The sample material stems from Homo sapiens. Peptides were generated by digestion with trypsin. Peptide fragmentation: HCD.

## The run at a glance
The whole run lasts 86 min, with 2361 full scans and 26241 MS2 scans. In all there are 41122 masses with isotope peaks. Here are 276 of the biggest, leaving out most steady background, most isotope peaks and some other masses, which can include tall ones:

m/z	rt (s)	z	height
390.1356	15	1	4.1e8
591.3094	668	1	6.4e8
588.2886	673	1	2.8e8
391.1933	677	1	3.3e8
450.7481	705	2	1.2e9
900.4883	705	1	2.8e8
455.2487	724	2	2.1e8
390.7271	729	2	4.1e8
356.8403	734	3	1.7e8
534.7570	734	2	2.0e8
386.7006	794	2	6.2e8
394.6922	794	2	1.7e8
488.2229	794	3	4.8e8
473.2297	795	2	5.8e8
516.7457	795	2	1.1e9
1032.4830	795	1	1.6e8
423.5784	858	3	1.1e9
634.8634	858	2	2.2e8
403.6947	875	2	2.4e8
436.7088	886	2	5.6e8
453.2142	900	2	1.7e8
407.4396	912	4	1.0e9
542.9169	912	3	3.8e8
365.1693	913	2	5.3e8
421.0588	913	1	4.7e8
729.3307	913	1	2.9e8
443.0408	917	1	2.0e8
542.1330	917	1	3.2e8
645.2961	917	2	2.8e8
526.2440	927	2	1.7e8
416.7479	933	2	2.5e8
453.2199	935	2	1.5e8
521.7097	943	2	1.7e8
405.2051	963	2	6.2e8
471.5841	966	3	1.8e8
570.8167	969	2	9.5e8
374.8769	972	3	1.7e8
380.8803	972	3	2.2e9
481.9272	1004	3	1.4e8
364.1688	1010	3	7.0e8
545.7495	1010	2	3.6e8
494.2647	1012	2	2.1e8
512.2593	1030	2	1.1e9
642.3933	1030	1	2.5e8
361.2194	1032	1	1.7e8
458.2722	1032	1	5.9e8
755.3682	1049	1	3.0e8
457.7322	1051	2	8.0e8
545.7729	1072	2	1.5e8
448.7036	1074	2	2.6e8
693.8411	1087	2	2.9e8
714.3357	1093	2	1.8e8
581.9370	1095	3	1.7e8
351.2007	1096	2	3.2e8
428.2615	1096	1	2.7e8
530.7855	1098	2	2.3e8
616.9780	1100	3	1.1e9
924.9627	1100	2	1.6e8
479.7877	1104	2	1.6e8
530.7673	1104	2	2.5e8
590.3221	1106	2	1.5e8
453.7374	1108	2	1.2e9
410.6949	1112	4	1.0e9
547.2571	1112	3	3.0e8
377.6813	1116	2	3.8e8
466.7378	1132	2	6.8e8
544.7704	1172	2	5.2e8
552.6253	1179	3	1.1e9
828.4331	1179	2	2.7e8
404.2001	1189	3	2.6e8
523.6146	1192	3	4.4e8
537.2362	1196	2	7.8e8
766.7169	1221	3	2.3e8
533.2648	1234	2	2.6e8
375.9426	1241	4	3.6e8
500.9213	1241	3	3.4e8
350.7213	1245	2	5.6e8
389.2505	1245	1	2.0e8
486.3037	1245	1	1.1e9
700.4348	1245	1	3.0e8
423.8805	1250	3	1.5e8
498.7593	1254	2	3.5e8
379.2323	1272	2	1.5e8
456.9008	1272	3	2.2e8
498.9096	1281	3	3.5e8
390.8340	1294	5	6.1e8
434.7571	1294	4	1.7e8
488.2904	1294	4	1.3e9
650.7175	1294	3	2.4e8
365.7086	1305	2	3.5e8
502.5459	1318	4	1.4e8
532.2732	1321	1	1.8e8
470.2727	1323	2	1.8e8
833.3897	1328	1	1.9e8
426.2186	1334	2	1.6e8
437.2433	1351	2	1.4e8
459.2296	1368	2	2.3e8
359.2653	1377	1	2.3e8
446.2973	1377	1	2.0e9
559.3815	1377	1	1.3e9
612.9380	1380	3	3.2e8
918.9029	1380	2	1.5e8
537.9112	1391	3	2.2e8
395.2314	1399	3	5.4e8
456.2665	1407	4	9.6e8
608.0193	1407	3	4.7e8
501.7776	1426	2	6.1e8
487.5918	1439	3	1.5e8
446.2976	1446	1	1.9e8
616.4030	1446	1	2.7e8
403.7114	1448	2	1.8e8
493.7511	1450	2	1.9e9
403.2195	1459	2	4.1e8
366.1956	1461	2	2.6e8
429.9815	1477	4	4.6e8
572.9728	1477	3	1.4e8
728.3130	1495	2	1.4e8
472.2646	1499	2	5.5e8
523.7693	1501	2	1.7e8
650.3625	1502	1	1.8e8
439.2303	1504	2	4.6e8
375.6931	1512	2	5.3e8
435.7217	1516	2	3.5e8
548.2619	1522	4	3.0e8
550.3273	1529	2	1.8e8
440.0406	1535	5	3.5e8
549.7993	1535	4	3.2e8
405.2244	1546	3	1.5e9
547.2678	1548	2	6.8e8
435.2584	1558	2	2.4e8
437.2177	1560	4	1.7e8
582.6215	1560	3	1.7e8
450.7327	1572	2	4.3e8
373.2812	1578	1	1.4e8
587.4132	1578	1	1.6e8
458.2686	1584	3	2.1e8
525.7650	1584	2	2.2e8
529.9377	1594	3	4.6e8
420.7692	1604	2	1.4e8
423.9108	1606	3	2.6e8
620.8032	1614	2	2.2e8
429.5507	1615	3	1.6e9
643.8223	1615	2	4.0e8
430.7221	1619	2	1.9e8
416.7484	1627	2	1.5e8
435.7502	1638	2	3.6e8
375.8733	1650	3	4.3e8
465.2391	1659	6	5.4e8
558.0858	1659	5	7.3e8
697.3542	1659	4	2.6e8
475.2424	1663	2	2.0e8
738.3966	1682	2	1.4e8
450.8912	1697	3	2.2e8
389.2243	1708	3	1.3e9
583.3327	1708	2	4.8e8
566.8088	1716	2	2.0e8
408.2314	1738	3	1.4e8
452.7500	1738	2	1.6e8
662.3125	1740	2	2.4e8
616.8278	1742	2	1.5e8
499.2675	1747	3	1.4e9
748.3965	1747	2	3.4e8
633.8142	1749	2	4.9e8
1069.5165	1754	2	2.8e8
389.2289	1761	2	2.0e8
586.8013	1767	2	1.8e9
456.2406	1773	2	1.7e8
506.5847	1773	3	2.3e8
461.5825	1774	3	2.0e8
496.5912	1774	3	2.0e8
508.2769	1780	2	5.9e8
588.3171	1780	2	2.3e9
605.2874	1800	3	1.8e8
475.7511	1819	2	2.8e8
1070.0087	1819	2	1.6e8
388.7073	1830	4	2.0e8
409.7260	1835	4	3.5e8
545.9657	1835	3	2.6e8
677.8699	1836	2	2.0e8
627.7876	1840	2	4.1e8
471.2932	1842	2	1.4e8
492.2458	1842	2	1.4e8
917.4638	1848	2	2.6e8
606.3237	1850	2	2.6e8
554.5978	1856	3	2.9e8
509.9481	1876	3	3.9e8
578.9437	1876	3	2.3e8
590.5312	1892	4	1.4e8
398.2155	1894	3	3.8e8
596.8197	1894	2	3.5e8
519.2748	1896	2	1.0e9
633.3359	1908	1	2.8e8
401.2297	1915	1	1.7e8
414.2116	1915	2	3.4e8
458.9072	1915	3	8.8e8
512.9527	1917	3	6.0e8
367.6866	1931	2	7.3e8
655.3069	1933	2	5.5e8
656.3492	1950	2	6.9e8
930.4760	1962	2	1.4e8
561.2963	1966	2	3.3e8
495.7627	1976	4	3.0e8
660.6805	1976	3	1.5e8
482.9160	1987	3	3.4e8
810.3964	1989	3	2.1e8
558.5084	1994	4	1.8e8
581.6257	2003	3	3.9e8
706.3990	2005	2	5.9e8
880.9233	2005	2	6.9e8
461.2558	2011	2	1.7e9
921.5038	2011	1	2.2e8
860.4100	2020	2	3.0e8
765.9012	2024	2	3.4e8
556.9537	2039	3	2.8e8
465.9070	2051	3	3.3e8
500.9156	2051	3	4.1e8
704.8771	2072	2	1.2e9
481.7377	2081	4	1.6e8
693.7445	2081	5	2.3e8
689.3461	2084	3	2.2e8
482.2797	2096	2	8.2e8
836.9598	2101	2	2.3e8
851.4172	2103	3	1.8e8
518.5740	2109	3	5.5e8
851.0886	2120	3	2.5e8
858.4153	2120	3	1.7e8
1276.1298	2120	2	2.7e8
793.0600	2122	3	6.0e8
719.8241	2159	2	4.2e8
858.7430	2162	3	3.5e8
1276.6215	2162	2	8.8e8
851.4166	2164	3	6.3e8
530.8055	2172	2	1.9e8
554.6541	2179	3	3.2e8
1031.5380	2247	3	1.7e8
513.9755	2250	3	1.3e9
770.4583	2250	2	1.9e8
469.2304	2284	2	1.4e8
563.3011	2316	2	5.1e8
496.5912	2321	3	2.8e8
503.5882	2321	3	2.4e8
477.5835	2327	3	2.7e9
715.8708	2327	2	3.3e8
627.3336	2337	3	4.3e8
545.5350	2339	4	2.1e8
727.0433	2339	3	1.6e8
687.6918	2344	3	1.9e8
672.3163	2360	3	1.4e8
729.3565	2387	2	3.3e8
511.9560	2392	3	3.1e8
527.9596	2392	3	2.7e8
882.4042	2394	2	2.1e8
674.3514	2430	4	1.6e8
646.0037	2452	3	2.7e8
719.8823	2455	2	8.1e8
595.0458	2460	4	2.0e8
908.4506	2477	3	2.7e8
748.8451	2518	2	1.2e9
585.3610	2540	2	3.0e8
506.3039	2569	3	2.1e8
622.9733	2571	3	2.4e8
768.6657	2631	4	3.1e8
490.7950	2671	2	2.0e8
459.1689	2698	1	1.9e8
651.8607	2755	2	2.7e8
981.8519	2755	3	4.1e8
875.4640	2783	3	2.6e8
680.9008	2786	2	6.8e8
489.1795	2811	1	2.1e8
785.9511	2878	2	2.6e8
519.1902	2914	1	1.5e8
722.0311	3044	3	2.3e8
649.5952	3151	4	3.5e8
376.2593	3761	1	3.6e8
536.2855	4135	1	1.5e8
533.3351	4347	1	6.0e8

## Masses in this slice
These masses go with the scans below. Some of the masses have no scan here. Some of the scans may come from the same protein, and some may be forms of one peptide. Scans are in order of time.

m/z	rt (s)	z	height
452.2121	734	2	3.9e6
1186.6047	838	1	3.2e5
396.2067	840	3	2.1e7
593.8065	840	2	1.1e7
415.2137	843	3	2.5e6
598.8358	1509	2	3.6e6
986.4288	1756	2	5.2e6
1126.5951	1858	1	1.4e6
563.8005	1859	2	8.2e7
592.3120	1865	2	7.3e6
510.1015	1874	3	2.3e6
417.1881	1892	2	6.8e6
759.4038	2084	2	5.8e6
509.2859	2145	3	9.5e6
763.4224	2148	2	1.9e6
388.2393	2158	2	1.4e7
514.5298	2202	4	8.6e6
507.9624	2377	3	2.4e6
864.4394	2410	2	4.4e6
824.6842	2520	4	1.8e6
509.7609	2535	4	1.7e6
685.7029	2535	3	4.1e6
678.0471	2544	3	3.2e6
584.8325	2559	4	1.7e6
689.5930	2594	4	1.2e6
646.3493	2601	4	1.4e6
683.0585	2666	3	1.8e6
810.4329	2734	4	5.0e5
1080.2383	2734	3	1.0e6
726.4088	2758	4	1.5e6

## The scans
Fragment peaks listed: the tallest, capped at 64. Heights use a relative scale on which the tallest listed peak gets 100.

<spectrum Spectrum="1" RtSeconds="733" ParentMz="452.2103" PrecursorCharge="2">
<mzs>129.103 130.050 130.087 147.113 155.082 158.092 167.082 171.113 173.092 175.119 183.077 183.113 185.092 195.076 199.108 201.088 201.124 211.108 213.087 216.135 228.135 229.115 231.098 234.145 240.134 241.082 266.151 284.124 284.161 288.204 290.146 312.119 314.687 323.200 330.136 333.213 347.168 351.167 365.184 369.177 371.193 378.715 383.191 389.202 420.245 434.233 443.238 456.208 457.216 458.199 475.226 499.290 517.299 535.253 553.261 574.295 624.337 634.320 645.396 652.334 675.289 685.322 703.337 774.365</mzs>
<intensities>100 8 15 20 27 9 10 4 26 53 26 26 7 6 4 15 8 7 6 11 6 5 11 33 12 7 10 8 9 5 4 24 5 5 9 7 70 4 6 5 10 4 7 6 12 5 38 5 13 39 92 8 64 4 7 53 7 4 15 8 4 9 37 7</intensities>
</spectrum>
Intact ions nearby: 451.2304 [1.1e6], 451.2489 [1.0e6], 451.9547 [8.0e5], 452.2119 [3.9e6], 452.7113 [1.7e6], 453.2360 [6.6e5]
Likeliest peptide: EAEVQGDR [very high, 99%]
Explained peaks:
m/z 158.092: y1-NH3
m/z 173.092: a2
m/z 175.119: y1
m/z 183.077: b2-H2O
m/z 201.088: b2
m/z 228.135: int VQ
m/z 290.146: y2
m/z 312.119: b3-H2O
m/z 347.168: y3
m/z 457.216: y4-H2O
m/z 458.199: y4-NH3
m/z 475.226: y4
m/z 574.295: y5
m/z 685.322: y6-H2O
m/z 703.337: y6

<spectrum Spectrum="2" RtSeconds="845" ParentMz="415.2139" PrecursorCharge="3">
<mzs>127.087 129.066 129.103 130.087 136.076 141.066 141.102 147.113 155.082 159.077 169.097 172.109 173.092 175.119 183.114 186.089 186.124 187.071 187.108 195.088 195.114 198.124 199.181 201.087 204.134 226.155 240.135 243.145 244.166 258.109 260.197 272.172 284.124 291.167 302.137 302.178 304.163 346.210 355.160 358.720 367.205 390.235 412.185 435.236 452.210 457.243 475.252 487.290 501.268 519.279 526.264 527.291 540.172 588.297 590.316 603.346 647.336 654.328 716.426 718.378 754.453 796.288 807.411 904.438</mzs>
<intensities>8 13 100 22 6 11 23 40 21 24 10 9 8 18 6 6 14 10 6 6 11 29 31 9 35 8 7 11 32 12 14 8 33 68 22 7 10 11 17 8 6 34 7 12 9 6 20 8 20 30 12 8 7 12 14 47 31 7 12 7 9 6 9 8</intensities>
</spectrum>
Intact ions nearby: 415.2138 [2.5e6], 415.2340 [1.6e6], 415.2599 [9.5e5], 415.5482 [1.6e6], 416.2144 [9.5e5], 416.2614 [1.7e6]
Likeliest peptide: (cam)-GKPGEAGAEVSGK [moderate, 70%] or none of these [very low, 30%]
Explained peaks:
m/z 129.103: y1-H2O
m/z 130.087: y1-NH3
m/z 147.113: y1
m/z 186.124: y2-H2O
m/z 187.108: y2-NH3
m/z 204.134: y2
m/z 243.145: b2
m/z 258.109: int GEA
m/z 284.124: int PGE
m/z 291.167: y3
m/z 355.160: int PGEA
m/z 390.235: y4
m/z 412.185: int PGEAG
m/z 501.268: y5-H2O
m/z 519.279: y5
m/z 526.264: b5
m/z 590.316: y6
m/z 647.336: y7
m/z 654.328: b7
m/z 718.378: y8
m/z 904.438: y10

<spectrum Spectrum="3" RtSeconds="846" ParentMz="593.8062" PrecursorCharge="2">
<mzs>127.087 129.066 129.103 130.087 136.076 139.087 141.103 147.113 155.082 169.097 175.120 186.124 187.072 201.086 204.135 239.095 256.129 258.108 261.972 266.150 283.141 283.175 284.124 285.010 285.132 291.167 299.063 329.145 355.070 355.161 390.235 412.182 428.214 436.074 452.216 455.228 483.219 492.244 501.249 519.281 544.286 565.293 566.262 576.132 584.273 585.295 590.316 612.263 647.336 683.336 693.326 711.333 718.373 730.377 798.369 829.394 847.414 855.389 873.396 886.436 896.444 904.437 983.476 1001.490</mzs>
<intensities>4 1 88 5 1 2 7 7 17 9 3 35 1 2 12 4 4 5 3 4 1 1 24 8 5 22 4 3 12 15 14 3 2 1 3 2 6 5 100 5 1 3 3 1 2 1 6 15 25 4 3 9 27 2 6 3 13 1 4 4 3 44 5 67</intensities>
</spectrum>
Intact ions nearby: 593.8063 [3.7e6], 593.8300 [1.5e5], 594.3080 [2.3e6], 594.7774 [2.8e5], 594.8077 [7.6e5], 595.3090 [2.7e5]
Likeliest peptide: GKPGEAGAEVSGK [very high, 99%]
Explained peaks:
m/z 127.087: int PG-CO
m/z 129.066: int AG
m/z 129.103: y1-H2O
m/z 130.087: y1-NH3
m/z 147.113: y1
m/z 155.082: int PG
m/z 169.097: b2-NH3
m/z 186.124: b2
m/z 187.072: int GE
m/z 201.086: int EA
m/z 204.135: y2
m/z 258.108: int GEA
m/z 266.150: b3-NH3
m/z 283.175: b3
m/z 284.124: int PGE
m/z 291.167: y3
m/z 329.145: int EAGA
m/z 355.161: int PGEA
m/z 390.235: y4
m/z 412.182: int PGEAG
m/z 452.216: b5-NH3
m/z 483.219: int PGEAGA
m/z 492.244: b11++
m/z 501.249: y11++
m/z 519.281: y5
m/z 565.293: y12++
m/z 585.295: precursor-NH3++
m/z 590.316: y6
m/z 647.336: y7
m/z 718.373: y8
m/z 847.414: y9
m/z 896.444: b10
m/z 904.437: y10
m/z 983.476: b11
m/z 1001.490: y11

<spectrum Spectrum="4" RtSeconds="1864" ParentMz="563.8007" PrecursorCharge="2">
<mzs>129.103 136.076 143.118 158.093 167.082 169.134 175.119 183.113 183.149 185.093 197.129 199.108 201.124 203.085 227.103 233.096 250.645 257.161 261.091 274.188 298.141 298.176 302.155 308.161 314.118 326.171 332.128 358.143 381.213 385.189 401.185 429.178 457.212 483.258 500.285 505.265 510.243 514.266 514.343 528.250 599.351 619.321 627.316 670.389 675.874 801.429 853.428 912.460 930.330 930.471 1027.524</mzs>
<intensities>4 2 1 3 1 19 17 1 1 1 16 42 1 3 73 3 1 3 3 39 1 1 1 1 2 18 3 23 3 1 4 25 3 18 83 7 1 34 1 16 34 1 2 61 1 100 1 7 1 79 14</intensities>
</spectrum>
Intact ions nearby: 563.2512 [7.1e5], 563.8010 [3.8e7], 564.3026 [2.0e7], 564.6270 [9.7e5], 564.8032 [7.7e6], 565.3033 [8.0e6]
Likeliest peptide: VPEMAVPEVR [very high, 99%]
Explained peaks:
m/z 158.093: y1-NH3
m/z 169.134: a2
m/z 175.119: y1
m/z 197.129: b2
m/z 199.108: int PE-CO
m/z 203.085: int MA
m/z 227.103: int PE
m/z 233.096: int EM-CO
m/z 257.161: y2-NH3
m/z 261.091: int EM
m/z 274.188: y2
m/z 298.176: a3
m/z 302.155: int MAV
m/z 308.161: b3-H2O
m/z 314.118: int EMA-H2O
m/z 326.171: b3
m/z 332.128: int EMA
m/z 358.143: int PEM
m/z 429.178: int PEMA
m/z 457.212: b4
m/z 483.258: y4-NH3
m/z 500.285: y4
m/z 505.265: y9-H2O++
m/z 510.243: b5-H2O
m/z 514.266: y9++
m/z 528.250: b5
m/z 599.351: y5
m/z 627.316: b6
m/z 670.389: y6
m/z 801.429: y7
m/z 912.460: y8-H2O
m/z 930.471: y8
m/z 1027.524: y9

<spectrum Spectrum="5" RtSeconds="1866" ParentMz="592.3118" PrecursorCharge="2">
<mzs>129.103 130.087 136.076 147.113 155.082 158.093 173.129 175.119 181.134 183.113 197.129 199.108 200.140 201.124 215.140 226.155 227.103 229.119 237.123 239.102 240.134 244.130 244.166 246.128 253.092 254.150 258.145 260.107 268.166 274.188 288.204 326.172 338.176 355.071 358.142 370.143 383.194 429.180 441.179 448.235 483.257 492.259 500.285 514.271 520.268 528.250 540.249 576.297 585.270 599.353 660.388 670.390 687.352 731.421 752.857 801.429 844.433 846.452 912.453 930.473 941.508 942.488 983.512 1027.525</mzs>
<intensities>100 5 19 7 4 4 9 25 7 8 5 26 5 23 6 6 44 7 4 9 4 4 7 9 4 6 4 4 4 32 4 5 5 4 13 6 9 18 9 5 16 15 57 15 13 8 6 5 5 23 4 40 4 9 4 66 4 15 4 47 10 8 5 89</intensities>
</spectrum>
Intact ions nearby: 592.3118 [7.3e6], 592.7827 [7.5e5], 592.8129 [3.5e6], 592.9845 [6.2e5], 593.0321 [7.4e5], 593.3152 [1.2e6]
Relative to scan 4, this peptide measures about 57.02 Da heavier. Shared peaks include that scan's y2, y4, y5, y6, y7, y8, y9 and y9++. Moved by the same mass: that scan's b2 to 254.150, b3 to 383.194, b5 to 585.270.
Likeliest peptide: (cam)-VPEMAVPEVR [high, 85%] or none of these [very low, 15%]
Explained peaks:
m/z 129.103: a1
m/z 158.093: y1-NH3
m/z 175.119: y1
m/z 197.129: int VP
m/z 199.108: int PE-CO
m/z 201.124: int EV-CO
m/z 226.155: a2
m/z 227.103: int PE
m/z 229.119: int EV
m/z 254.150: b2
m/z 268.166: int AVP
m/z 274.188: y2
m/z 326.172: int VPE
m/z 358.142: int PEM
m/z 383.194: b3
m/z 429.180: int PEMA
m/z 483.257: y4-NH3
m/z 500.285: y4
m/z 514.271: y9++
m/z 528.250: int PEMAV
m/z 585.270: b5
m/z 599.353: y5
m/z 670.390: y6
m/z 801.429: y7
m/z 930.473: y8
m/z 1027.525: y9

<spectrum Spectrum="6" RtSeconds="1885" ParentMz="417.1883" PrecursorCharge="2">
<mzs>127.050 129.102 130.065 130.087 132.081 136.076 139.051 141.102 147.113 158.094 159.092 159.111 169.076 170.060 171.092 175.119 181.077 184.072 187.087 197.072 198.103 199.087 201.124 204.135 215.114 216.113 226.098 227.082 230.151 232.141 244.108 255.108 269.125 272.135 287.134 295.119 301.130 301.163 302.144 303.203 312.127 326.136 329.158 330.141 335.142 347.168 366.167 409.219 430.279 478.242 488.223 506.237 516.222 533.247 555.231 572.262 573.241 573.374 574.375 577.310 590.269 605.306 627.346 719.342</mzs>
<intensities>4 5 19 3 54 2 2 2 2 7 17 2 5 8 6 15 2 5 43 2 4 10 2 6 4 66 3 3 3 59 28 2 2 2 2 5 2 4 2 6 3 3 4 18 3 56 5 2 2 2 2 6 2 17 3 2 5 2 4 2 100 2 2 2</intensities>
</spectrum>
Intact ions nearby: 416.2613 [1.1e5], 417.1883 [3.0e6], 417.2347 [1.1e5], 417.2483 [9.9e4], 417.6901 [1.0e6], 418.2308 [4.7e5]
Likeliest peptide: GWGWDGR [very high, 99%]
Explained peaks:
m/z 158.094: y1-NH3
m/z 159.092: immonium W
m/z 175.119: y1
m/z 215.114: y2-NH3
m/z 216.113: a2
m/z 226.098: b2-H2O
m/z 232.141: y2
m/z 244.108: b2
m/z 301.130: b3
m/z 329.158: y3-H2O
m/z 330.141: y3-NH3
m/z 347.168: y3
m/z 516.222: y4-NH3
m/z 533.247: y4
m/z 572.262: y5-H2O
m/z 573.241: y5-NH3
m/z 590.269: y5

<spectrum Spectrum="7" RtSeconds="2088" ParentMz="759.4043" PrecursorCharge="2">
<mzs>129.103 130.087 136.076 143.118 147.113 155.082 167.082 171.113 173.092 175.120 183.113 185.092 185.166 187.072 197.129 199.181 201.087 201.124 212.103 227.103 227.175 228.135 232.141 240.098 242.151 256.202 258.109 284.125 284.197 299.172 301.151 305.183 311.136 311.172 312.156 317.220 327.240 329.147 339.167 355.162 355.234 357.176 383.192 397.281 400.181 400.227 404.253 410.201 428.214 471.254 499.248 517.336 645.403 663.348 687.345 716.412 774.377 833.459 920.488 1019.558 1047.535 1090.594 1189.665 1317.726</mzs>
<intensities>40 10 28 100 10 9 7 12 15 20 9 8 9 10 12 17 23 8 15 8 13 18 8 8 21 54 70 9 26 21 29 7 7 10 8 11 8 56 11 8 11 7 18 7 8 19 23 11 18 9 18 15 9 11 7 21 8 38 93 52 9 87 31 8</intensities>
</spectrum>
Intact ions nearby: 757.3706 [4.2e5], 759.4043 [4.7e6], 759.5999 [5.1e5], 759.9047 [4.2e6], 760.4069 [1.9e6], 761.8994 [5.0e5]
Likeliest peptide: AEGAVAVSGMQLSGLK [very high, 99%]
Explained peaks:
m/z 129.103: y1-H2O
m/z 130.087: y1-NH3
m/z 143.118: int AV-CO
m/z 147.113: y1
m/z 171.113: int AV
m/z 173.092: a2
m/z 183.113: int LS-H2O
m/z 187.072: int EG
m/z 201.087: b2
m/z 201.124: int LS
m/z 228.135: int GAV
m/z 240.098: b3-H2O
m/z 242.151: int QL
m/z 258.109: b3
m/z 299.172: int GAVA
m/z 301.151: a4
m/z 311.136: b4-H2O
m/z 317.220: y3
m/z 329.147: b4
m/z 357.176: int EGAV
m/z 404.253: y4
m/z 410.201: b5-H2O
m/z 428.214: b5
m/z 499.248: b6
m/z 517.336: y5
m/z 833.459: y8
m/z 920.488: y9
m/z 1019.558: y10
m/z 1090.594: y11
m/z 1189.665: y12
m/z 1317.726: y14

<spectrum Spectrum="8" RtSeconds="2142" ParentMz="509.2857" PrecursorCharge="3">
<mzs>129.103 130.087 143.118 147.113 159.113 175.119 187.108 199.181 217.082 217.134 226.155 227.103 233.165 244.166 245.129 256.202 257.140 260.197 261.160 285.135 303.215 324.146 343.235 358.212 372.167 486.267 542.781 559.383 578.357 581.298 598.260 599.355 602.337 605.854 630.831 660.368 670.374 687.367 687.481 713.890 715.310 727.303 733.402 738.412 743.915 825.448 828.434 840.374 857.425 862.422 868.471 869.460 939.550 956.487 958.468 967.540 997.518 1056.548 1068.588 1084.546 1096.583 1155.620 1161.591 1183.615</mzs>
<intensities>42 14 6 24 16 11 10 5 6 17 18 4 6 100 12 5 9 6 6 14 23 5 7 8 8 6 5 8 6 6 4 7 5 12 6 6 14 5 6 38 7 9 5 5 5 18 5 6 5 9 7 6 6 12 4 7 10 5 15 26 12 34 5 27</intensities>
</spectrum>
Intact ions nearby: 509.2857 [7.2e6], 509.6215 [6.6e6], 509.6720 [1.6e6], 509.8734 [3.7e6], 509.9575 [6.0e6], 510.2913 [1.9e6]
Likeliest peptide: VSEIRLPEMQVPK [very high, 99%]
Explained peaks:
m/z 129.103: y1-H2O
m/z 130.087: y1-NH3
m/z 147.113: y1
m/z 159.113: a2
m/z 187.108: b2
m/z 226.155: y2-H2O
m/z 244.166: y2
m/z 343.235: y3
m/z 486.267: int SEIR
m/z 602.337: y5
m/z 605.854: y10++
m/z 670.374: y11++
m/z 713.890: y12++
m/z 828.434: y7
m/z 1155.620: a10
m/z 1183.615: b10

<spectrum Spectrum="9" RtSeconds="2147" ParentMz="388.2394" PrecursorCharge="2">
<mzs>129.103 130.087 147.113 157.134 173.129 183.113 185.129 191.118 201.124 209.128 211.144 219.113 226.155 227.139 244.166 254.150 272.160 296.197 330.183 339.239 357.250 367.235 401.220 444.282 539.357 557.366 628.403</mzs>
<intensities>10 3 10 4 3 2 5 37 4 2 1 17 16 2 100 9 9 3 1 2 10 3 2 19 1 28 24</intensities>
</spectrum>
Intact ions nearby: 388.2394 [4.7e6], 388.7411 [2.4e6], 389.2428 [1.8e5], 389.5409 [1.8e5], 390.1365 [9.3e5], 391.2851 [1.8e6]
Likeliest peptide: FAISLPK [very high, 99%]
Explained peaks:
m/z 129.103: y1-H2O
m/z 130.087: y1-NH3
m/z 147.113: y1
m/z 157.134: int AI-CO
m/z 173.129: int IS-CO
m/z 183.113: int IS-H2O
m/z 185.129: int AI
m/z 191.118: a2
m/z 201.124: int IS
m/z 211.144: int LP
m/z 219.113: b2
m/z 226.155: y2-H2O
m/z 227.139: y2-NH3
m/z 244.166: y2
m/z 254.150: int AIS-H2O
m/z 272.160: int AIS
m/z 339.239: y3-H2O
m/z 357.250: y3
m/z 401.220: b4-H2O
m/z 444.282: y4
m/z 539.357: y5-H2O
m/z 557.366: y5
m/z 628.403: y6

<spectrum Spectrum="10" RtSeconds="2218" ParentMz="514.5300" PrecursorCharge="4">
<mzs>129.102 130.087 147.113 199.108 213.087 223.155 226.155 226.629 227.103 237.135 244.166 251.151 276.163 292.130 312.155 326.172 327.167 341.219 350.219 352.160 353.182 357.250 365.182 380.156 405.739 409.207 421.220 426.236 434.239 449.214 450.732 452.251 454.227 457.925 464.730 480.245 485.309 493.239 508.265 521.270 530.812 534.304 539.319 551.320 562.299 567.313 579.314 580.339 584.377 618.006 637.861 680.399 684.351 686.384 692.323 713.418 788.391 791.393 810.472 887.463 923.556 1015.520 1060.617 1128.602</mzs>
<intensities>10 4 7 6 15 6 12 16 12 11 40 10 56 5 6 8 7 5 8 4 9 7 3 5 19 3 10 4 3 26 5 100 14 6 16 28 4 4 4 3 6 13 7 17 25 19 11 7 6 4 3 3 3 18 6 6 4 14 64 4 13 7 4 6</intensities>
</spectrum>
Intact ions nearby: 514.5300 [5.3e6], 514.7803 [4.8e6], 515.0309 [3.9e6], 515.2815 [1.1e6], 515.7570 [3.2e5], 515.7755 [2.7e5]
Likeliest peptide: (cam)-VPEMAVPDVHLPEVQLPK [low, 55%] or VPEM(cam)AVPDVHLPEVQLPK [very low, 5%] or none of these [low, 40%]
These differ only in where the modification sits.
Explained peaks, taking the likeliest candidate:
m/z 129.102: a1
m/z 130.087: y1-NH3
m/z 147.113: y1
m/z 226.155: a2
m/z 244.166: y2
m/z 312.155: int VPD
m/z 326.172: int PEV
m/z 341.219: int VQL
m/z 350.219: int VHL
m/z 352.160: int DVH
m/z 357.250: y3
m/z 365.182: b3-H2O
m/z 405.739: y7++
m/z 449.214: int PDVH
m/z 454.227: int PEVQ
m/z 457.925: y12+++
m/z 485.309: y4
m/z 530.812: y9++
m/z 562.299: int PDVHL
m/z 567.313: int PEVQL
m/z 584.377: y5
m/z 637.861: y11++
m/z 686.384: y12++
m/z 713.418: y6
m/z 810.472: y7
m/z 923.556: y8
m/z 1060.617: y9

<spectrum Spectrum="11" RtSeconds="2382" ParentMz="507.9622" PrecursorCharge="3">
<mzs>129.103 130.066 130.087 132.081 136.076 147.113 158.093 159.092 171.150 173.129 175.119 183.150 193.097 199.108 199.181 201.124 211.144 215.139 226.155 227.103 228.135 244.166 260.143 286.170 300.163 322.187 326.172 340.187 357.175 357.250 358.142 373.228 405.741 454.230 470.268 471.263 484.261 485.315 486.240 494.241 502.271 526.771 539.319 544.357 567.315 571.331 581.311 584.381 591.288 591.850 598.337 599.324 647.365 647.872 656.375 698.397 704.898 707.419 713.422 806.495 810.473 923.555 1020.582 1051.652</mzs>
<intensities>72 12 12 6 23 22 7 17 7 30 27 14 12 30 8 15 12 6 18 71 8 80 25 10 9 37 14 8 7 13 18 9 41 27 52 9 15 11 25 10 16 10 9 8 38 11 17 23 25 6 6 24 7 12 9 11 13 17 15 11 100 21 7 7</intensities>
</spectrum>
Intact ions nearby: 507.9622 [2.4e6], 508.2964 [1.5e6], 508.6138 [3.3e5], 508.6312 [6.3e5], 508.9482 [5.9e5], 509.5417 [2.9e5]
Likeliest peptide: LPEMKLPEVQLPK [very high, 99%]
Explained peaks:
m/z 129.103: y1-H2O
m/z 130.087: y1-NH3
m/z 147.113: y1
m/z 183.150: a2
m/z 211.144: b2
m/z 226.155: y2-H2O
m/z 244.166: y2
m/z 300.163: b5++
m/z 326.172: int PEV
m/z 340.187: b3
m/z 357.175: int EVQ
m/z 357.250: y3
m/z 358.142: int PEM
m/z 373.228: int MKL
m/z 405.741: y7++
m/z 454.230: int PEVQ
m/z 470.268: y12+++
m/z 486.240: int PEMK
m/z 502.271: int EMKL
m/z 567.315: int PEVQL
m/z 571.331: a5
m/z 581.311: b5-H2O
m/z 584.381: y5
m/z 591.850: y10++
m/z 599.324: b5
m/z 647.365: y11-H2O++
m/z 656.375: y11++
m/z 704.898: y12++
m/z 713.422: y6
m/z 810.473: y7
m/z 923.555: y8
m/z 1051.652: y9

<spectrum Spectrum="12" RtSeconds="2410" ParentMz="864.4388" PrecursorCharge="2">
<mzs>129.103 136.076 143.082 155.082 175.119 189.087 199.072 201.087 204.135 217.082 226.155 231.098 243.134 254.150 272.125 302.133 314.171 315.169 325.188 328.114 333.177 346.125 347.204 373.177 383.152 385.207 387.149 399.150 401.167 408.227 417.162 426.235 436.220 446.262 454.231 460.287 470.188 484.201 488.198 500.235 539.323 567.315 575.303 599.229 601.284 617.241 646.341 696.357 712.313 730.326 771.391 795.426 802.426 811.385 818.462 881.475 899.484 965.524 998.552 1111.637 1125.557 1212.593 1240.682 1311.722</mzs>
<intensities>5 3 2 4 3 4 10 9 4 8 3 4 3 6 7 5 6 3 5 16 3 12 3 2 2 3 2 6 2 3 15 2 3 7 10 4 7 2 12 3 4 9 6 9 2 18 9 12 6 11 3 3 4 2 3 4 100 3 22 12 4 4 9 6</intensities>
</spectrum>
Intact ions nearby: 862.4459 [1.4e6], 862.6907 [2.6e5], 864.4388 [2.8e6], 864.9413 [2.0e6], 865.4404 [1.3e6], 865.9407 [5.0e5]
Likeliest peptide: DTEAAELVPGVAELEGK [very high, 99%]
Explained peaks:
m/z 129.103: y1-H2O
m/z 143.082: int AA
m/z 155.082: int PG
m/z 189.087: a2
m/z 199.072: b2-H2O
m/z 201.087: int EA
m/z 204.135: y2
m/z 217.082: b2
m/z 231.098: int TE
m/z 243.134: int EL
m/z 254.150: int VPG
m/z 272.125: int EAA
m/z 302.133: int TEA
m/z 314.171: int AEL
m/z 315.169: y3-H2O
m/z 325.188: int PGVA
m/z 328.114: b3-H2O
m/z 333.177: y3
m/z 346.125: b3
m/z 385.207: int AAEL
m/z 399.150: b4-H2O
m/z 401.167: int EAAE
m/z 417.162: b4
m/z 446.262: y4
m/z 454.231: int PGVAE
m/z 470.188: b5-H2O
m/z 488.198: b5
m/z 567.315: int PGVAEL
m/z 575.303: y5
m/z 599.229: b6-H2O
m/z 617.241: b6
m/z 646.341: y6
m/z 712.313: b7-H2O
m/z 730.326: b7
m/z 802.426: y8
m/z 811.385: b8-H2O
m/z 881.475: y9-H2O
m/z 899.484: y9
m/z 998.552: y10
m/z 1111.637: y11
m/z 1240.682: y12
m/z 1311.722: y13

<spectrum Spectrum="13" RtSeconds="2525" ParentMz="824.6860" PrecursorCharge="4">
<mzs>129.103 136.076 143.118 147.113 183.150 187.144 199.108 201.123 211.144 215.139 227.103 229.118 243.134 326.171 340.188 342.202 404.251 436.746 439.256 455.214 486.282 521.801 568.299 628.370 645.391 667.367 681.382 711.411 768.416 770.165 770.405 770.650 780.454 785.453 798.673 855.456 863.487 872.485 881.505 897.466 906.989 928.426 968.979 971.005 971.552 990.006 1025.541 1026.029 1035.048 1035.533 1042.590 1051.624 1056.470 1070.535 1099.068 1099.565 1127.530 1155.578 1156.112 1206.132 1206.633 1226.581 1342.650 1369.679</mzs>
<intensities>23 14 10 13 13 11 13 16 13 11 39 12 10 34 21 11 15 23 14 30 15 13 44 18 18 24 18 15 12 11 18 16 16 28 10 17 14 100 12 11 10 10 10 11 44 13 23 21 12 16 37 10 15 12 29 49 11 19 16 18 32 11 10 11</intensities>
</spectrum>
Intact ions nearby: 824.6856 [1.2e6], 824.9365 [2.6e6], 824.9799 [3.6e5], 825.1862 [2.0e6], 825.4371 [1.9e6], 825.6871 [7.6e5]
Likeliest peptide: unknown

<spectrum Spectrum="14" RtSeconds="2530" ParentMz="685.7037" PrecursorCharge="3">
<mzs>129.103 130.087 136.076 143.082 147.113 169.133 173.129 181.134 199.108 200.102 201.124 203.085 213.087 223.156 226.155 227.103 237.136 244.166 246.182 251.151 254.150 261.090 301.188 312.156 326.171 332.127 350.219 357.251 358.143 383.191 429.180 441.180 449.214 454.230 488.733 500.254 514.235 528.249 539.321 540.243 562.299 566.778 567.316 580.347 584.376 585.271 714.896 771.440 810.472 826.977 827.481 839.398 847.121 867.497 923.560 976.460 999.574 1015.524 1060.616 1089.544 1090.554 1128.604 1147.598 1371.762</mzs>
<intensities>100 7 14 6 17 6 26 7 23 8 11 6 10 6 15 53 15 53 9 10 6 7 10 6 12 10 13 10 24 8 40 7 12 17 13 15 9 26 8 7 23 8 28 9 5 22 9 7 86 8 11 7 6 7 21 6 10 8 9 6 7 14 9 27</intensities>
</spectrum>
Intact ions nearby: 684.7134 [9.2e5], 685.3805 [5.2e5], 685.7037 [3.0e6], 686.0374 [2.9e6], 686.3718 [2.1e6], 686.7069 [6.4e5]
Likeliest peptide: (cam)-VPEMAVPDVHLPEVQLPK [moderate, 70%] or none of these [very low, 30%]
Explained peaks:
m/z 129.103: a1
m/z 130.087: y1-NH3
m/z 147.113: y1
m/z 199.108: int PE-CO
m/z 203.085: int MA
m/z 213.087: int PD
m/z 223.156: int HL-CO
m/z 226.155: a2
m/z 227.103: int PE
m/z 237.136: int VH
m/z 244.166: y2
m/z 251.151: int HL
m/z 254.150: b2
m/z 261.090: int EM
m/z 312.156: int VPD
m/z 326.171: int PEV
m/z 332.127: int EMA
m/z 350.219: int VHL
m/z 357.251: y3
m/z 358.143: int PEM
m/z 383.191: b3
m/z 429.180: int PEMA
m/z 449.214: int PDVH
m/z 454.230: int PEVQ
m/z 514.235: b4
m/z 528.249: int PEMAV
m/z 562.299: int PDVHL
m/z 566.778: b10++
m/z 567.316: int PEVQL
m/z 580.347: y10++
m/z 584.376: y5
m/z 585.271: b5
m/z 771.440: y14++
m/z 810.472: y7
m/z 923.560: y8
m/z 1060.616: y9
m/z 1371.762: y12

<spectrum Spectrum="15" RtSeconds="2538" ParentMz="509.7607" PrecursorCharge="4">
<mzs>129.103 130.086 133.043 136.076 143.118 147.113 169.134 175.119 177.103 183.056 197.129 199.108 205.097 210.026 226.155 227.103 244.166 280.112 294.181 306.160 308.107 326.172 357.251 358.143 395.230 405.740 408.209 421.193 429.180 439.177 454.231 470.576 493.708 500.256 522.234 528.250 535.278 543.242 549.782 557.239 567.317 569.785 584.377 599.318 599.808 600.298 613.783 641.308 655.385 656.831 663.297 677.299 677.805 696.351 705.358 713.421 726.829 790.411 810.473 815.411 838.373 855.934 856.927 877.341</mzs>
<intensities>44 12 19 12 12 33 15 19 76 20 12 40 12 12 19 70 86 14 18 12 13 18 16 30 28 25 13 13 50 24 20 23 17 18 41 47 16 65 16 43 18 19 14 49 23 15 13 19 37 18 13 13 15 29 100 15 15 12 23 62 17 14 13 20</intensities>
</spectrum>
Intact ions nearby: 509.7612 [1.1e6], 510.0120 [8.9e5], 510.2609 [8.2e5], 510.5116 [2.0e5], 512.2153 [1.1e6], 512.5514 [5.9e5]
Likeliest peptide: VPEMAVPDVHLPEVQLPK + a calcium ion in place of two protons (+37.947 Da) (site open) [high, 90%]
Explained peaks:
m/z 129.103: y1-H2O
m/z 130.086: y1-NH3
m/z 147.113: y1
m/z 169.134: a2
m/z 197.129: b2
m/z 226.155: y2-H2O
m/z 244.166: y2
m/z 326.172: b3
m/z 357.251: y3
m/z 358.143: int PEM
m/z 405.740: y7++
m/z 429.180: int PEMA
m/z 454.231: int PEVQ
m/z 470.576: y12+++
m/z 500.256: a5
m/z 528.250: b5
m/z 557.239: b10++
m/z 567.317: int PEVQL
m/z 584.377: y5
m/z 613.783: b11++
m/z 656.831: y11++
m/z 696.351: y12-H2O++
m/z 705.358: y12++
m/z 713.421: y6
m/z 726.829: b13++
m/z 790.411: y14++
m/z 810.473: y7
m/z 855.934: y15++
m/z 877.341: b8

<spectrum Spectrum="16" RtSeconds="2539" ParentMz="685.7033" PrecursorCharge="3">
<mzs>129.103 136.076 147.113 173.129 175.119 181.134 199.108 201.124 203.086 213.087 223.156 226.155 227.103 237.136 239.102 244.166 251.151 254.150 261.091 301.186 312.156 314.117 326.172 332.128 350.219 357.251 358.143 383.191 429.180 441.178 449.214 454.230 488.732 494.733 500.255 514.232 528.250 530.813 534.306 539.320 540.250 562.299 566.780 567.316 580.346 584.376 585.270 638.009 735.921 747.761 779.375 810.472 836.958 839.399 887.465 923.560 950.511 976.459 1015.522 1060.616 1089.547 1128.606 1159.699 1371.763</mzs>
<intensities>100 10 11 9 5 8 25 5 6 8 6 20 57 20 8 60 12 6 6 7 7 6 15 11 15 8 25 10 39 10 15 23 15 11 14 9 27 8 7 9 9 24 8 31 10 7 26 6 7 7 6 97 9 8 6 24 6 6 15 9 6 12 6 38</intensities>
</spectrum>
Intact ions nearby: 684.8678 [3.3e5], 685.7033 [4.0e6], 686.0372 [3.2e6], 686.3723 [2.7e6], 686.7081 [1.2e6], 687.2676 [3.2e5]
Relative to scan 15, this peptide measures about 19.07 Da heavier. The peaks in common include that scan's y1, y2, y3, y5 and y7. Shifted by that mass, divided by the ion's charge: scan 15's b10++ to 566.780.
Likeliest peptide: (cam)-VPEMAVPDVHLPEVQLPK [moderate, 70%] or none of these [very low, 30%]
Explained peaks:
m/z 129.103: a1
m/z 147.113: y1
m/z 199.108: int PE-CO
m/z 203.086: int MA
m/z 213.087: int PD
m/z 223.156: int HL-CO
m/z 226.155: a2
m/z 227.103: int PE
m/z 237.136: int VH
m/z 244.166: y2
m/z 251.151: int HL
m/z 254.150: b2
m/z 261.091: int EM
m/z 312.156: int VPD
m/z 314.117: int EMA-H2O
m/z 326.172: int PEV
m/z 332.128: int EMA
m/z 350.219: int VHL
m/z 357.251: y3
m/z 358.143: int PEM
m/z 383.191: b3
m/z 429.180: int PEMA
m/z 449.214: int PDVH
m/z 454.230: int PEVQ
m/z 514.232: b4
m/z 528.250: int PEMAV
m/z 530.813: y9++
m/z 562.299: int PDVHL
m/z 566.780: b10++
m/z 567.316: int PEVQL
m/z 580.346: y10++
m/z 584.376: y5
m/z 585.270: b5
m/z 735.921: y13++
m/z 810.472: y7
m/z 836.958: y15++
m/z 923.560: y8
m/z 1060.616: y9
m/z 1371.763: y12

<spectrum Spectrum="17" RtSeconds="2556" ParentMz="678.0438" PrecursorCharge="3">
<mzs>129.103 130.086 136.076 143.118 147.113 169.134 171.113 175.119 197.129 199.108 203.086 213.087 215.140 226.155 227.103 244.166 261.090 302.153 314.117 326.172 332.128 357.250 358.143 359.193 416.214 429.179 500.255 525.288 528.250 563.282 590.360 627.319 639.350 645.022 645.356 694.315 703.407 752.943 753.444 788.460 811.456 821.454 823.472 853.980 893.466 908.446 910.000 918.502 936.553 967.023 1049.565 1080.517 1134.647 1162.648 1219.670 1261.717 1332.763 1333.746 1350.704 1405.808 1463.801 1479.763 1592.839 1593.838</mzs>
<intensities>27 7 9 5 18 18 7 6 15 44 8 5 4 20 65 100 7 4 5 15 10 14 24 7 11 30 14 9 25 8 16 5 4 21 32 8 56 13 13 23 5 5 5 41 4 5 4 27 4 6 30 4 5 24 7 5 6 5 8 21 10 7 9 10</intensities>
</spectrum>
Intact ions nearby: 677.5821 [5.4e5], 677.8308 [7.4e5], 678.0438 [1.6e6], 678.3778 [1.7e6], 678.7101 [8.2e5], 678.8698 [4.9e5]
Against scan 4, this peptide measures about 905.52 Da heavier. The peaks in common include scan 4's b2, b3, b5 and b6. Moved by the same mass, divided by the ion's charge: that scan's y4 to 1405.808 (y12 here), y9++ to 967.023 (y17++ here).
Likeliest peptide: VPEMAVPEVRLPEVELPK [very high, 99%]
Explained peaks:
m/z 129.103: y1-H2O
m/z 130.086: y1-NH3
m/z 143.118: int AV-CO
m/z 147.113: y1
m/z 169.134: a2
m/z 171.113: int AV
m/z 197.129: b2
m/z 199.108: int PE-CO
m/z 203.086: int MA
m/z 226.155: y2-H2O
m/z 227.103: int PE
m/z 244.166: y2
m/z 261.090: int EM
m/z 302.153: int MAV
m/z 314.117: int EMA-H2O
m/z 326.172: b3
m/z 332.128: int EMA
m/z 357.250: y3
m/z 358.143: int PEM
m/z 429.179: int PEMA
m/z 500.255: a5
m/z 528.250: b5
m/z 590.360: y10++
m/z 627.319: b6
m/z 645.022: y17+++
m/z 645.356: y17+++ 13C
m/z 703.407: y12++
m/z 752.943: y13++
m/z 753.444: y13++ 13C
m/z 788.460: y14++
m/z 811.456: y7
m/z 853.980: y15++
m/z 918.502: y16++
m/z 967.023: y17++
m/z 1405.808: y12

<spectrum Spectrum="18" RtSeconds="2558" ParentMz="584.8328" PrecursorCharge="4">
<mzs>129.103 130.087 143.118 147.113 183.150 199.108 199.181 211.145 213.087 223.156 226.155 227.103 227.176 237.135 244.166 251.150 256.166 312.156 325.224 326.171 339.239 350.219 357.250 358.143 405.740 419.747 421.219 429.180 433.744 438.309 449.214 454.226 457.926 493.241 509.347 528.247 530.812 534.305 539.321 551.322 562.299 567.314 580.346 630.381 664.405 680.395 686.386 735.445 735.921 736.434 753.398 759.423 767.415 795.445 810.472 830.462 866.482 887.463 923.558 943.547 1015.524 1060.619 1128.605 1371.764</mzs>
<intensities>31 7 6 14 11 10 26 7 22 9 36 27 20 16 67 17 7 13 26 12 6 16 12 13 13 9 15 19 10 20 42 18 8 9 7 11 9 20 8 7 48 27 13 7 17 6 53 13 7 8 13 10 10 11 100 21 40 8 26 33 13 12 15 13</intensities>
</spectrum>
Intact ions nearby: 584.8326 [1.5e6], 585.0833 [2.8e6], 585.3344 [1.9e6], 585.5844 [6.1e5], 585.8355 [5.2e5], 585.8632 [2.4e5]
Compared with scan 15, the neutral mass is about 300.29 Da heavier. The peaks in common include that scan's y1, y2, y3, y7 and y7++.
Likeliest peptide: LPKVPEMAVPDVHLPEVQLPK [very high, 99%]
Explained peaks:
m/z 129.103: y1-H2O
m/z 130.087: y1-NH3
m/z 147.113: y1
m/z 183.150: a2
m/z 199.108: int PE-CO
m/z 211.145: b2
m/z 213.087: int PD
m/z 223.156: int HL-CO
m/z 226.155: y2-H2O
m/z 227.103: int PE
m/z 237.135: int VH
m/z 244.166: y2
m/z 251.150: int HL
m/z 312.156: int VPD
m/z 325.224: int PKV
m/z 326.171: int VPE
m/z 339.239: b3
m/z 350.219: int VHL
m/z 357.250: y3
m/z 358.143: int PEM
m/z 405.740: y7++
m/z 429.180: int PEMA
m/z 433.744: b8++
m/z 438.309: b4
m/z 449.214: int PDVH
m/z 457.926: y12+++
m/z 528.247: int PEMAV
m/z 530.812: y9++
m/z 551.322: int PKVPE
m/z 562.299: int PDVHL
m/z 567.314: int PEVQL
m/z 580.346: y10++
m/z 664.405: b6
m/z 686.386: y12++
m/z 735.921: y13++
m/z 795.445: b7
m/z 810.472: y7
m/z 866.482: b8
m/z 923.558: y8
m/z 1060.619: y9
m/z 1371.764: y12
Likely interfering peptide: ILLAELEQLK [z=2] - b2 227.176, y5 630.381, y6 759.423, y7 830.462, y8 943.547

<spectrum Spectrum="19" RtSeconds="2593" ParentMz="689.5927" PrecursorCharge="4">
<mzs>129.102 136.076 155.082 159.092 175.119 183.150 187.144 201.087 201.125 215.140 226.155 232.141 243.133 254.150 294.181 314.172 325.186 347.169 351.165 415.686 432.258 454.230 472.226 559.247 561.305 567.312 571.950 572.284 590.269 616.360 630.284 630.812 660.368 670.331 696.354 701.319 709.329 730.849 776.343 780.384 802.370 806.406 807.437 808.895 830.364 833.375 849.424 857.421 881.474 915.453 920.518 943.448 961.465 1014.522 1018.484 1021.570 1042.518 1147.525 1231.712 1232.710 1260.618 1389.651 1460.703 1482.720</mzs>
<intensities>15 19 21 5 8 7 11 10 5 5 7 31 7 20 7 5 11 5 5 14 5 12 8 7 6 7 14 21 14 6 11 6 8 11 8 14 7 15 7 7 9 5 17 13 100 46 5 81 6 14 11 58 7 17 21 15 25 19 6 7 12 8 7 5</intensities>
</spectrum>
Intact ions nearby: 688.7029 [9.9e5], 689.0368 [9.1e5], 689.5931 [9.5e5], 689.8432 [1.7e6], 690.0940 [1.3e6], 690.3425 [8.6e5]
Relative to scan 6, this peptide measures about 1921.98 Da heavier. Recurring here: scan 6's y1, y2, y3 and y5.
Likeliest peptide: GRDTEAAELVPGVAELEGKGWGWDGR [very high, 99%]
Explained peaks:
m/z 155.082: int PG
m/z 159.092: immonium W
m/z 175.119: y1
m/z 201.087: int EA
m/z 215.140: int EL-CO
m/z 232.141: y2
m/z 243.133: int EL
m/z 254.150: int VPG
m/z 314.172: int AEL
m/z 325.186: int PGVA
m/z 347.169: y3
m/z 351.165: b7++
m/z 415.686: b8++
m/z 454.230: int PGVAE
m/z 472.226: b9++
m/z 559.247: b5
m/z 567.312: int PGVAEL
m/z 571.950: y16+++
m/z 572.284: y16+++ 13C
m/z 590.269: y5
m/z 630.284: b6
m/z 630.812: y11++
m/z 701.319: b7
m/z 730.849: y13++
m/z 776.343: y6
m/z 780.384: y14++
m/z 802.370: a8
m/z 808.895: y15++
m/z 830.364: b8
m/z 833.375: y7
m/z 857.421: y16++
m/z 915.453: a9
m/z 943.448: b9
m/z 961.465: y8
m/z 1014.522: a10
m/z 1018.484: y9
m/z 1042.518: b10
m/z 1147.525: y10
m/z 1260.618: y11
m/z 1389.651: y12
m/z 1460.703: y13

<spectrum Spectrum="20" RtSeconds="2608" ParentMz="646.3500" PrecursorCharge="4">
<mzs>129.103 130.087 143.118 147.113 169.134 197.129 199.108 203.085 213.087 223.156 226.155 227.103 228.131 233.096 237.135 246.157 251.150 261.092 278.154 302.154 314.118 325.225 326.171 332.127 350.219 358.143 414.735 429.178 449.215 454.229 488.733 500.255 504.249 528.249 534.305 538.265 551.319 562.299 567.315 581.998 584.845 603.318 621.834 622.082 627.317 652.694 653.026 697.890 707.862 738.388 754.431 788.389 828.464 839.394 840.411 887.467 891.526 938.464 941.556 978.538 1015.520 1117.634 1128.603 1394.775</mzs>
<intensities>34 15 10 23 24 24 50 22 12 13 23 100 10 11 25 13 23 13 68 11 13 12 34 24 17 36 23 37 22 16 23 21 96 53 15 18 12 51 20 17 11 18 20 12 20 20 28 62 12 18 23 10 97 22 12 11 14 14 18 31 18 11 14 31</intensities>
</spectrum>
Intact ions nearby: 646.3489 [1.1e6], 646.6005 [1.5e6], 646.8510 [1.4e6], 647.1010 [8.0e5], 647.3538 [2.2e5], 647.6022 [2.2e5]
Against scan 15, this peptide measures about 546.36 Da heavier. Recurring here: scan 15's b2, b3, b5 and y1. Shifted by that mass, divided by the ion's charge: that scan's y12++ to 978.538 (y17++ here), y12+++ to 652.694 (y17+++ here).
Likeliest peptide: VPEMAVPDVHLPEVQLPKVPEMK [very high, 99%]
Explained peaks:
m/z 129.103: y1-H2O
m/z 130.087: y1-NH3
m/z 147.113: y1
m/z 169.134: a2
m/z 197.129: b2
m/z 199.108: int PE-CO
m/z 203.085: int MA
m/z 213.087: int PD
m/z 223.156: int HL-CO
m/z 226.155: int PK
m/z 227.103: int PE
m/z 233.096: int EM-CO
m/z 237.135: int VH
m/z 251.150: int HL
m/z 261.092: int EM
m/z 278.154: y2
m/z 302.154: int MAV
m/z 314.118: int EMA-H2O
m/z 325.225: int PKV
m/z 326.171: b3
m/z 332.127: int EMA
m/z 350.219: int VHL
m/z 358.143: int PEM
m/z 414.735: y7++
m/z 429.178: int PEMA
m/z 449.215: int PDVH
m/z 454.229: int PEVQ
m/z 500.255: a5
m/z 504.249: y4
m/z 528.249: b5
m/z 538.265: b10++
m/z 551.319: int PKVPE
m/z 562.299: int PDVHL
m/z 567.315: int PEVQL
m/z 581.998: y15+++
m/z 584.845: y10++
m/z 603.318: y5
m/z 627.317: b6
m/z 652.694: y17+++
m/z 653.026: y17+++ 13C
m/z 697.890: y12++
m/z 707.862: b13++
m/z 754.431: y13++
m/z 828.464: y7
m/z 839.394: b8
m/z 938.464: b9
m/z 941.556: y8
m/z 978.538: y17++
m/z 1394.775: y12

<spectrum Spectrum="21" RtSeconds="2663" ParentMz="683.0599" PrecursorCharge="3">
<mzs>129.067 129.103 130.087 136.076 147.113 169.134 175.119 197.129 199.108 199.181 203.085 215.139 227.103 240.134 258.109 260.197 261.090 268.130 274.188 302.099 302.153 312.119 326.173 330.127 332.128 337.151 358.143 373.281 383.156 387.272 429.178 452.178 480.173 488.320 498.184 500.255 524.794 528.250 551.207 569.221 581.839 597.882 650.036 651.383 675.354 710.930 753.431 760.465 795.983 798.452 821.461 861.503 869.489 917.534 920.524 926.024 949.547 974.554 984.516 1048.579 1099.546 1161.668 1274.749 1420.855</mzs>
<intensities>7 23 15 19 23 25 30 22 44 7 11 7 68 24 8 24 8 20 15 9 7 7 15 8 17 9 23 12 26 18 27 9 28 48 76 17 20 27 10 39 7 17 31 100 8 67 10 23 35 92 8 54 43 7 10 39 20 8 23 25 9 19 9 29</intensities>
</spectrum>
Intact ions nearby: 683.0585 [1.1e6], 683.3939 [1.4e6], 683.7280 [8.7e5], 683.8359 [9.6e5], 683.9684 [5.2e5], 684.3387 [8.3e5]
Compared with scan 4, this peptide measures about 920.57 Da heavier. Shared peaks include that scan's b2, b3 and b5. Shifted by that mass, divided by the ion's charge: scan 4's y4 to 1420.855 (y12 here), y9++ to 974.554 (y17++ here).
Likeliest peptide: VPEMAVPEVRLPEVQLLK [very high, 99%]
Explained peaks:
m/z 129.103: y1-H2O
m/z 130.087: y1-NH3
m/z 147.113: y1
m/z 169.134: a2
m/z 197.129: b2
m/z 260.197: y2
m/z 302.153: int MAV
m/z 326.173: b3
m/z 332.128: int EMA
m/z 358.143: int PEM
m/z 373.281: y3
m/z 429.178: int PEMA
m/z 500.255: a5
m/z 528.250: b5
m/z 597.882: y10++
m/z 650.036: y17+++
m/z 710.930: y12++
m/z 760.465: y13++
m/z 795.983: y14++
m/z 861.503: y15++
m/z 926.024: y16++
m/z 974.554: y17++
m/z 1420.855: y12

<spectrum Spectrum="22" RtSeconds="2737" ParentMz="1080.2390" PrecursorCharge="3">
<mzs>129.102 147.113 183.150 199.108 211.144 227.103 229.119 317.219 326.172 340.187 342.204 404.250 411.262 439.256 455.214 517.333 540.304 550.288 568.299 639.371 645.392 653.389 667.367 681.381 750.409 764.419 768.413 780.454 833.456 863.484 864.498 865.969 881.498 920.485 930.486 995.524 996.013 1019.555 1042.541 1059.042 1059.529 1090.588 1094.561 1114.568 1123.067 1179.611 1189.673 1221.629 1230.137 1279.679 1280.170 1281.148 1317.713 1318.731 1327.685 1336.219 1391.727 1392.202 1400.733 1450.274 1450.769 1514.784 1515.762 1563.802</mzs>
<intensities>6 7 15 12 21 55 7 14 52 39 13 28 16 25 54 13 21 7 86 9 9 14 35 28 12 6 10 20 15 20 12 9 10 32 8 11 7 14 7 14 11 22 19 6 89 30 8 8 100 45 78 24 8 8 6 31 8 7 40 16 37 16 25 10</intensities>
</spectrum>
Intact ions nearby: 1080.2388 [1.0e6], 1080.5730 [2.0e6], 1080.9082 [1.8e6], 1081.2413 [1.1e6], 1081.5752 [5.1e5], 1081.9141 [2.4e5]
Compared with scan 7, the neutral mass is about 1720.90 Da heavier. Shared peaks include scan 7's y4, y5, y8, y9, y10, y11, y12 and y14.
Likeliest peptide: IPEVELVTLGAQEEGRAEGAVAVSGMQLSGLK [very high, 99%]
Explained peaks:
m/z 129.102: y1-H2O
m/z 147.113: y1
m/z 183.150: a2
m/z 199.108: int PE-CO
m/z 211.144: b2
m/z 227.103: int PE
m/z 229.119: int EV
m/z 317.219: y3
m/z 326.172: int PEV
m/z 340.187: b3
m/z 342.204: int VEL
m/z 404.250: y4
m/z 411.262: a4
m/z 439.256: b4
m/z 455.214: int PEVE
m/z 517.333: y5
m/z 540.304: a5
m/z 550.288: b5-H2O
m/z 568.299: b5
m/z 645.392: y6
m/z 653.389: a6
m/z 667.367: int PEVELV
m/z 681.381: b6
m/z 750.409: y16-H2O++
m/z 780.454: b7
m/z 833.456: y8
m/z 863.484: b8-H2O
m/z 865.969: y18++
m/z 881.498: b8
m/z 920.485: y9
m/z 930.486: y19++
m/z 1019.555: y10
m/z 1042.541: y31+++
m/z 1059.042: y21++
m/z 1090.588: y11
m/z 1094.561: y22++
m/z 1114.568: y23-NH3++
m/z 1123.067: y23++
m/z 1179.611: y24++
m/z 1189.673: y12
m/z 1221.629: y25-NH3++
m/z 1230.137: y25++
m/z 1279.679: y26++
m/z 1280.170: y26++ 13C
m/z 1317.713: y14
m/z 1327.685: y27-NH3++
m/z 1336.219: y27++
m/z 1391.727: y28-H2O++
m/z 1392.202: y28-NH3++
m/z 1400.733: y28++
m/z 1450.274: y29++
m/z 1450.769: y29++ 13C
m/z 1514.784: y30++

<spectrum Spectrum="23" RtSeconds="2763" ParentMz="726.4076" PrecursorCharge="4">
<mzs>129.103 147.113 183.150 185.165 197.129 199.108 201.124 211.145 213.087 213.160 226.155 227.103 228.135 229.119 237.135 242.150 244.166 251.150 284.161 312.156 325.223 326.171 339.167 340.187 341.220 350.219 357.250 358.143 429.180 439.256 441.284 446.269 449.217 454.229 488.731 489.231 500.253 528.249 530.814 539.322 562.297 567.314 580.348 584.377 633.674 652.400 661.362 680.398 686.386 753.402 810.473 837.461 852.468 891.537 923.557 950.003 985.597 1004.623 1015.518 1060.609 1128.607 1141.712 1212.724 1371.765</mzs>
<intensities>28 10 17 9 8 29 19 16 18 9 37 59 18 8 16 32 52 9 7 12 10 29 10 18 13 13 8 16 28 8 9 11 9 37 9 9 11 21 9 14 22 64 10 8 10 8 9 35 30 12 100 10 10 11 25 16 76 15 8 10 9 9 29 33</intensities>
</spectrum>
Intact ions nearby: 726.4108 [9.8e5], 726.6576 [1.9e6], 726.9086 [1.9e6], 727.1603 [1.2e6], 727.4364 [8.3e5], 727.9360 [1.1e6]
Compared with scan 18, the neutral mass is about 566.30 Da heavier. Shared peaks include scan 18's y3, y7, y8, y9, y9++, y10++, y12 and y12++. Moved by the same mass: scan 18's b4 to 1004.623 (b9 here).
Likeliest peptide: LPEVQLPKVPEMAVPDVHLPEVQLPK [very high, 99%]
Explained peaks:
m/z 129.103: y1-H2O
m/z 147.113: y1
m/z 183.150: a2
m/z 211.145: b2
m/z 226.155: y2-H2O
m/z 244.166: y2
m/z 312.156: int VPD
m/z 325.223: int PKV
m/z 326.171: int PEV
m/z 340.187: b3
m/z 341.220: int VQL
m/z 350.219: int VHL
m/z 357.250: y3
m/z 358.143: int PEM
m/z 429.180: int PEMA
m/z 439.256: b4
m/z 449.217: int PDVH
m/z 454.229: int PEVQ
m/z 528.249: int PEMAV
m/z 530.814: y9++
m/z 539.322: a5
m/z 562.297: int PDVHL
m/z 567.314: b5
m/z 580.348: y10++
m/z 584.377: y5
m/z 633.674: y17+++
m/z 652.400: a6
m/z 680.398: b6
m/z 686.386: y12++
m/z 810.473: y7
m/z 923.557: y8
m/z 950.003: y17++
m/z 1004.623: b9
m/z 1060.609: y9
m/z 1371.765: y12

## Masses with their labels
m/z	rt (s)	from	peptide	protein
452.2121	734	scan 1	EAEVQGDR	PRX
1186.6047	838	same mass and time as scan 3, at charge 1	GKPGEAGAEVSGK	PRX
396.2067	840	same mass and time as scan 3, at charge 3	GKPGEAGAEVSGK	PRX
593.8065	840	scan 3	GKPGEAGAEVSGK	PRX
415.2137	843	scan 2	(cam)-GKPGEAGAEVSGK (uncertain)	PRX, if the peptide is right
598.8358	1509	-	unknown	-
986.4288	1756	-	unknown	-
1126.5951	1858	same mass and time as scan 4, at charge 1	VPEMAVPEVR	PRX
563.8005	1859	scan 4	VPEMAVPEVR	PRX
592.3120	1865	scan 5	(cam)-VPEMAVPEVR	PRX
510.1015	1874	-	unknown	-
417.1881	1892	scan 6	GWGWDGR	PRX
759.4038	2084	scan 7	AEGAVAVSGMQLSGLK	PRX
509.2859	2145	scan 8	VSEIRLPEMQVPK	PRX
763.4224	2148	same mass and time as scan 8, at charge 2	VSEIRLPEMQVPK	PRX
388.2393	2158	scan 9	FAISLPK	PRX
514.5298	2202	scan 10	(cam)-VPEMAVPDVHLPEVQLPK (uncertain)	PRX, if the peptide is right
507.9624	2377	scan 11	LPEMKLPEVQLPK	PRX
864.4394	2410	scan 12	DTEAAELVPGVAELEGK	PRX
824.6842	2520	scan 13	unknown	-
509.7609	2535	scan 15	VPEMAVPDVHLPEVQLPK with a calcium ion in place of two protons (+37.947 Da) (unlocalised)	PRX
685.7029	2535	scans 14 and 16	(cam)-VPEMAVPDVHLPEVQLPK (uncertain)	PRX, if the peptide is right
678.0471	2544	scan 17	VPEMAVPEVRLPEVELPK	PRX
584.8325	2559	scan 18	LPKVPEMAVPDVHLPEVQLPK	PRX
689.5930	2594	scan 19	GRDTEAAELVPGVAELEGKGWGWDGR	PRX
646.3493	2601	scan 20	VPEMAVPDVHLPEVQLPKVPEMK	PRX
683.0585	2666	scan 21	VPEMAVPEVRLPEVQLLK	PRX
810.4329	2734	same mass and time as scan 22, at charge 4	IPEVELVTLGAQEEGRAEGAVAVSGMQLSGLK	PRX
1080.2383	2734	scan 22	IPEVELVTLGAQEEGRAEGAVAVSGMQLSGLK	PRX
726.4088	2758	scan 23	LPEVQLPKVPEMAVPDVHLPEVQLPK	PRX

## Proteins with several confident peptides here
- Scans 1, 3, 4, 5, 6, 7, 8, 9, 11, 12, 15, 17, 18, 19, 20, 21, 22 and 23: 17 peptides of Periaxin (PRX, Q9BXM0). These scans cover residues 481-498, 507-524, 595-630, 750-762, 818-830, 962-968, 1030-1055, 1073-1080 and 1096-1127 of its 1461 residues. Scans 2, 10, 14 and 16 may belong here too.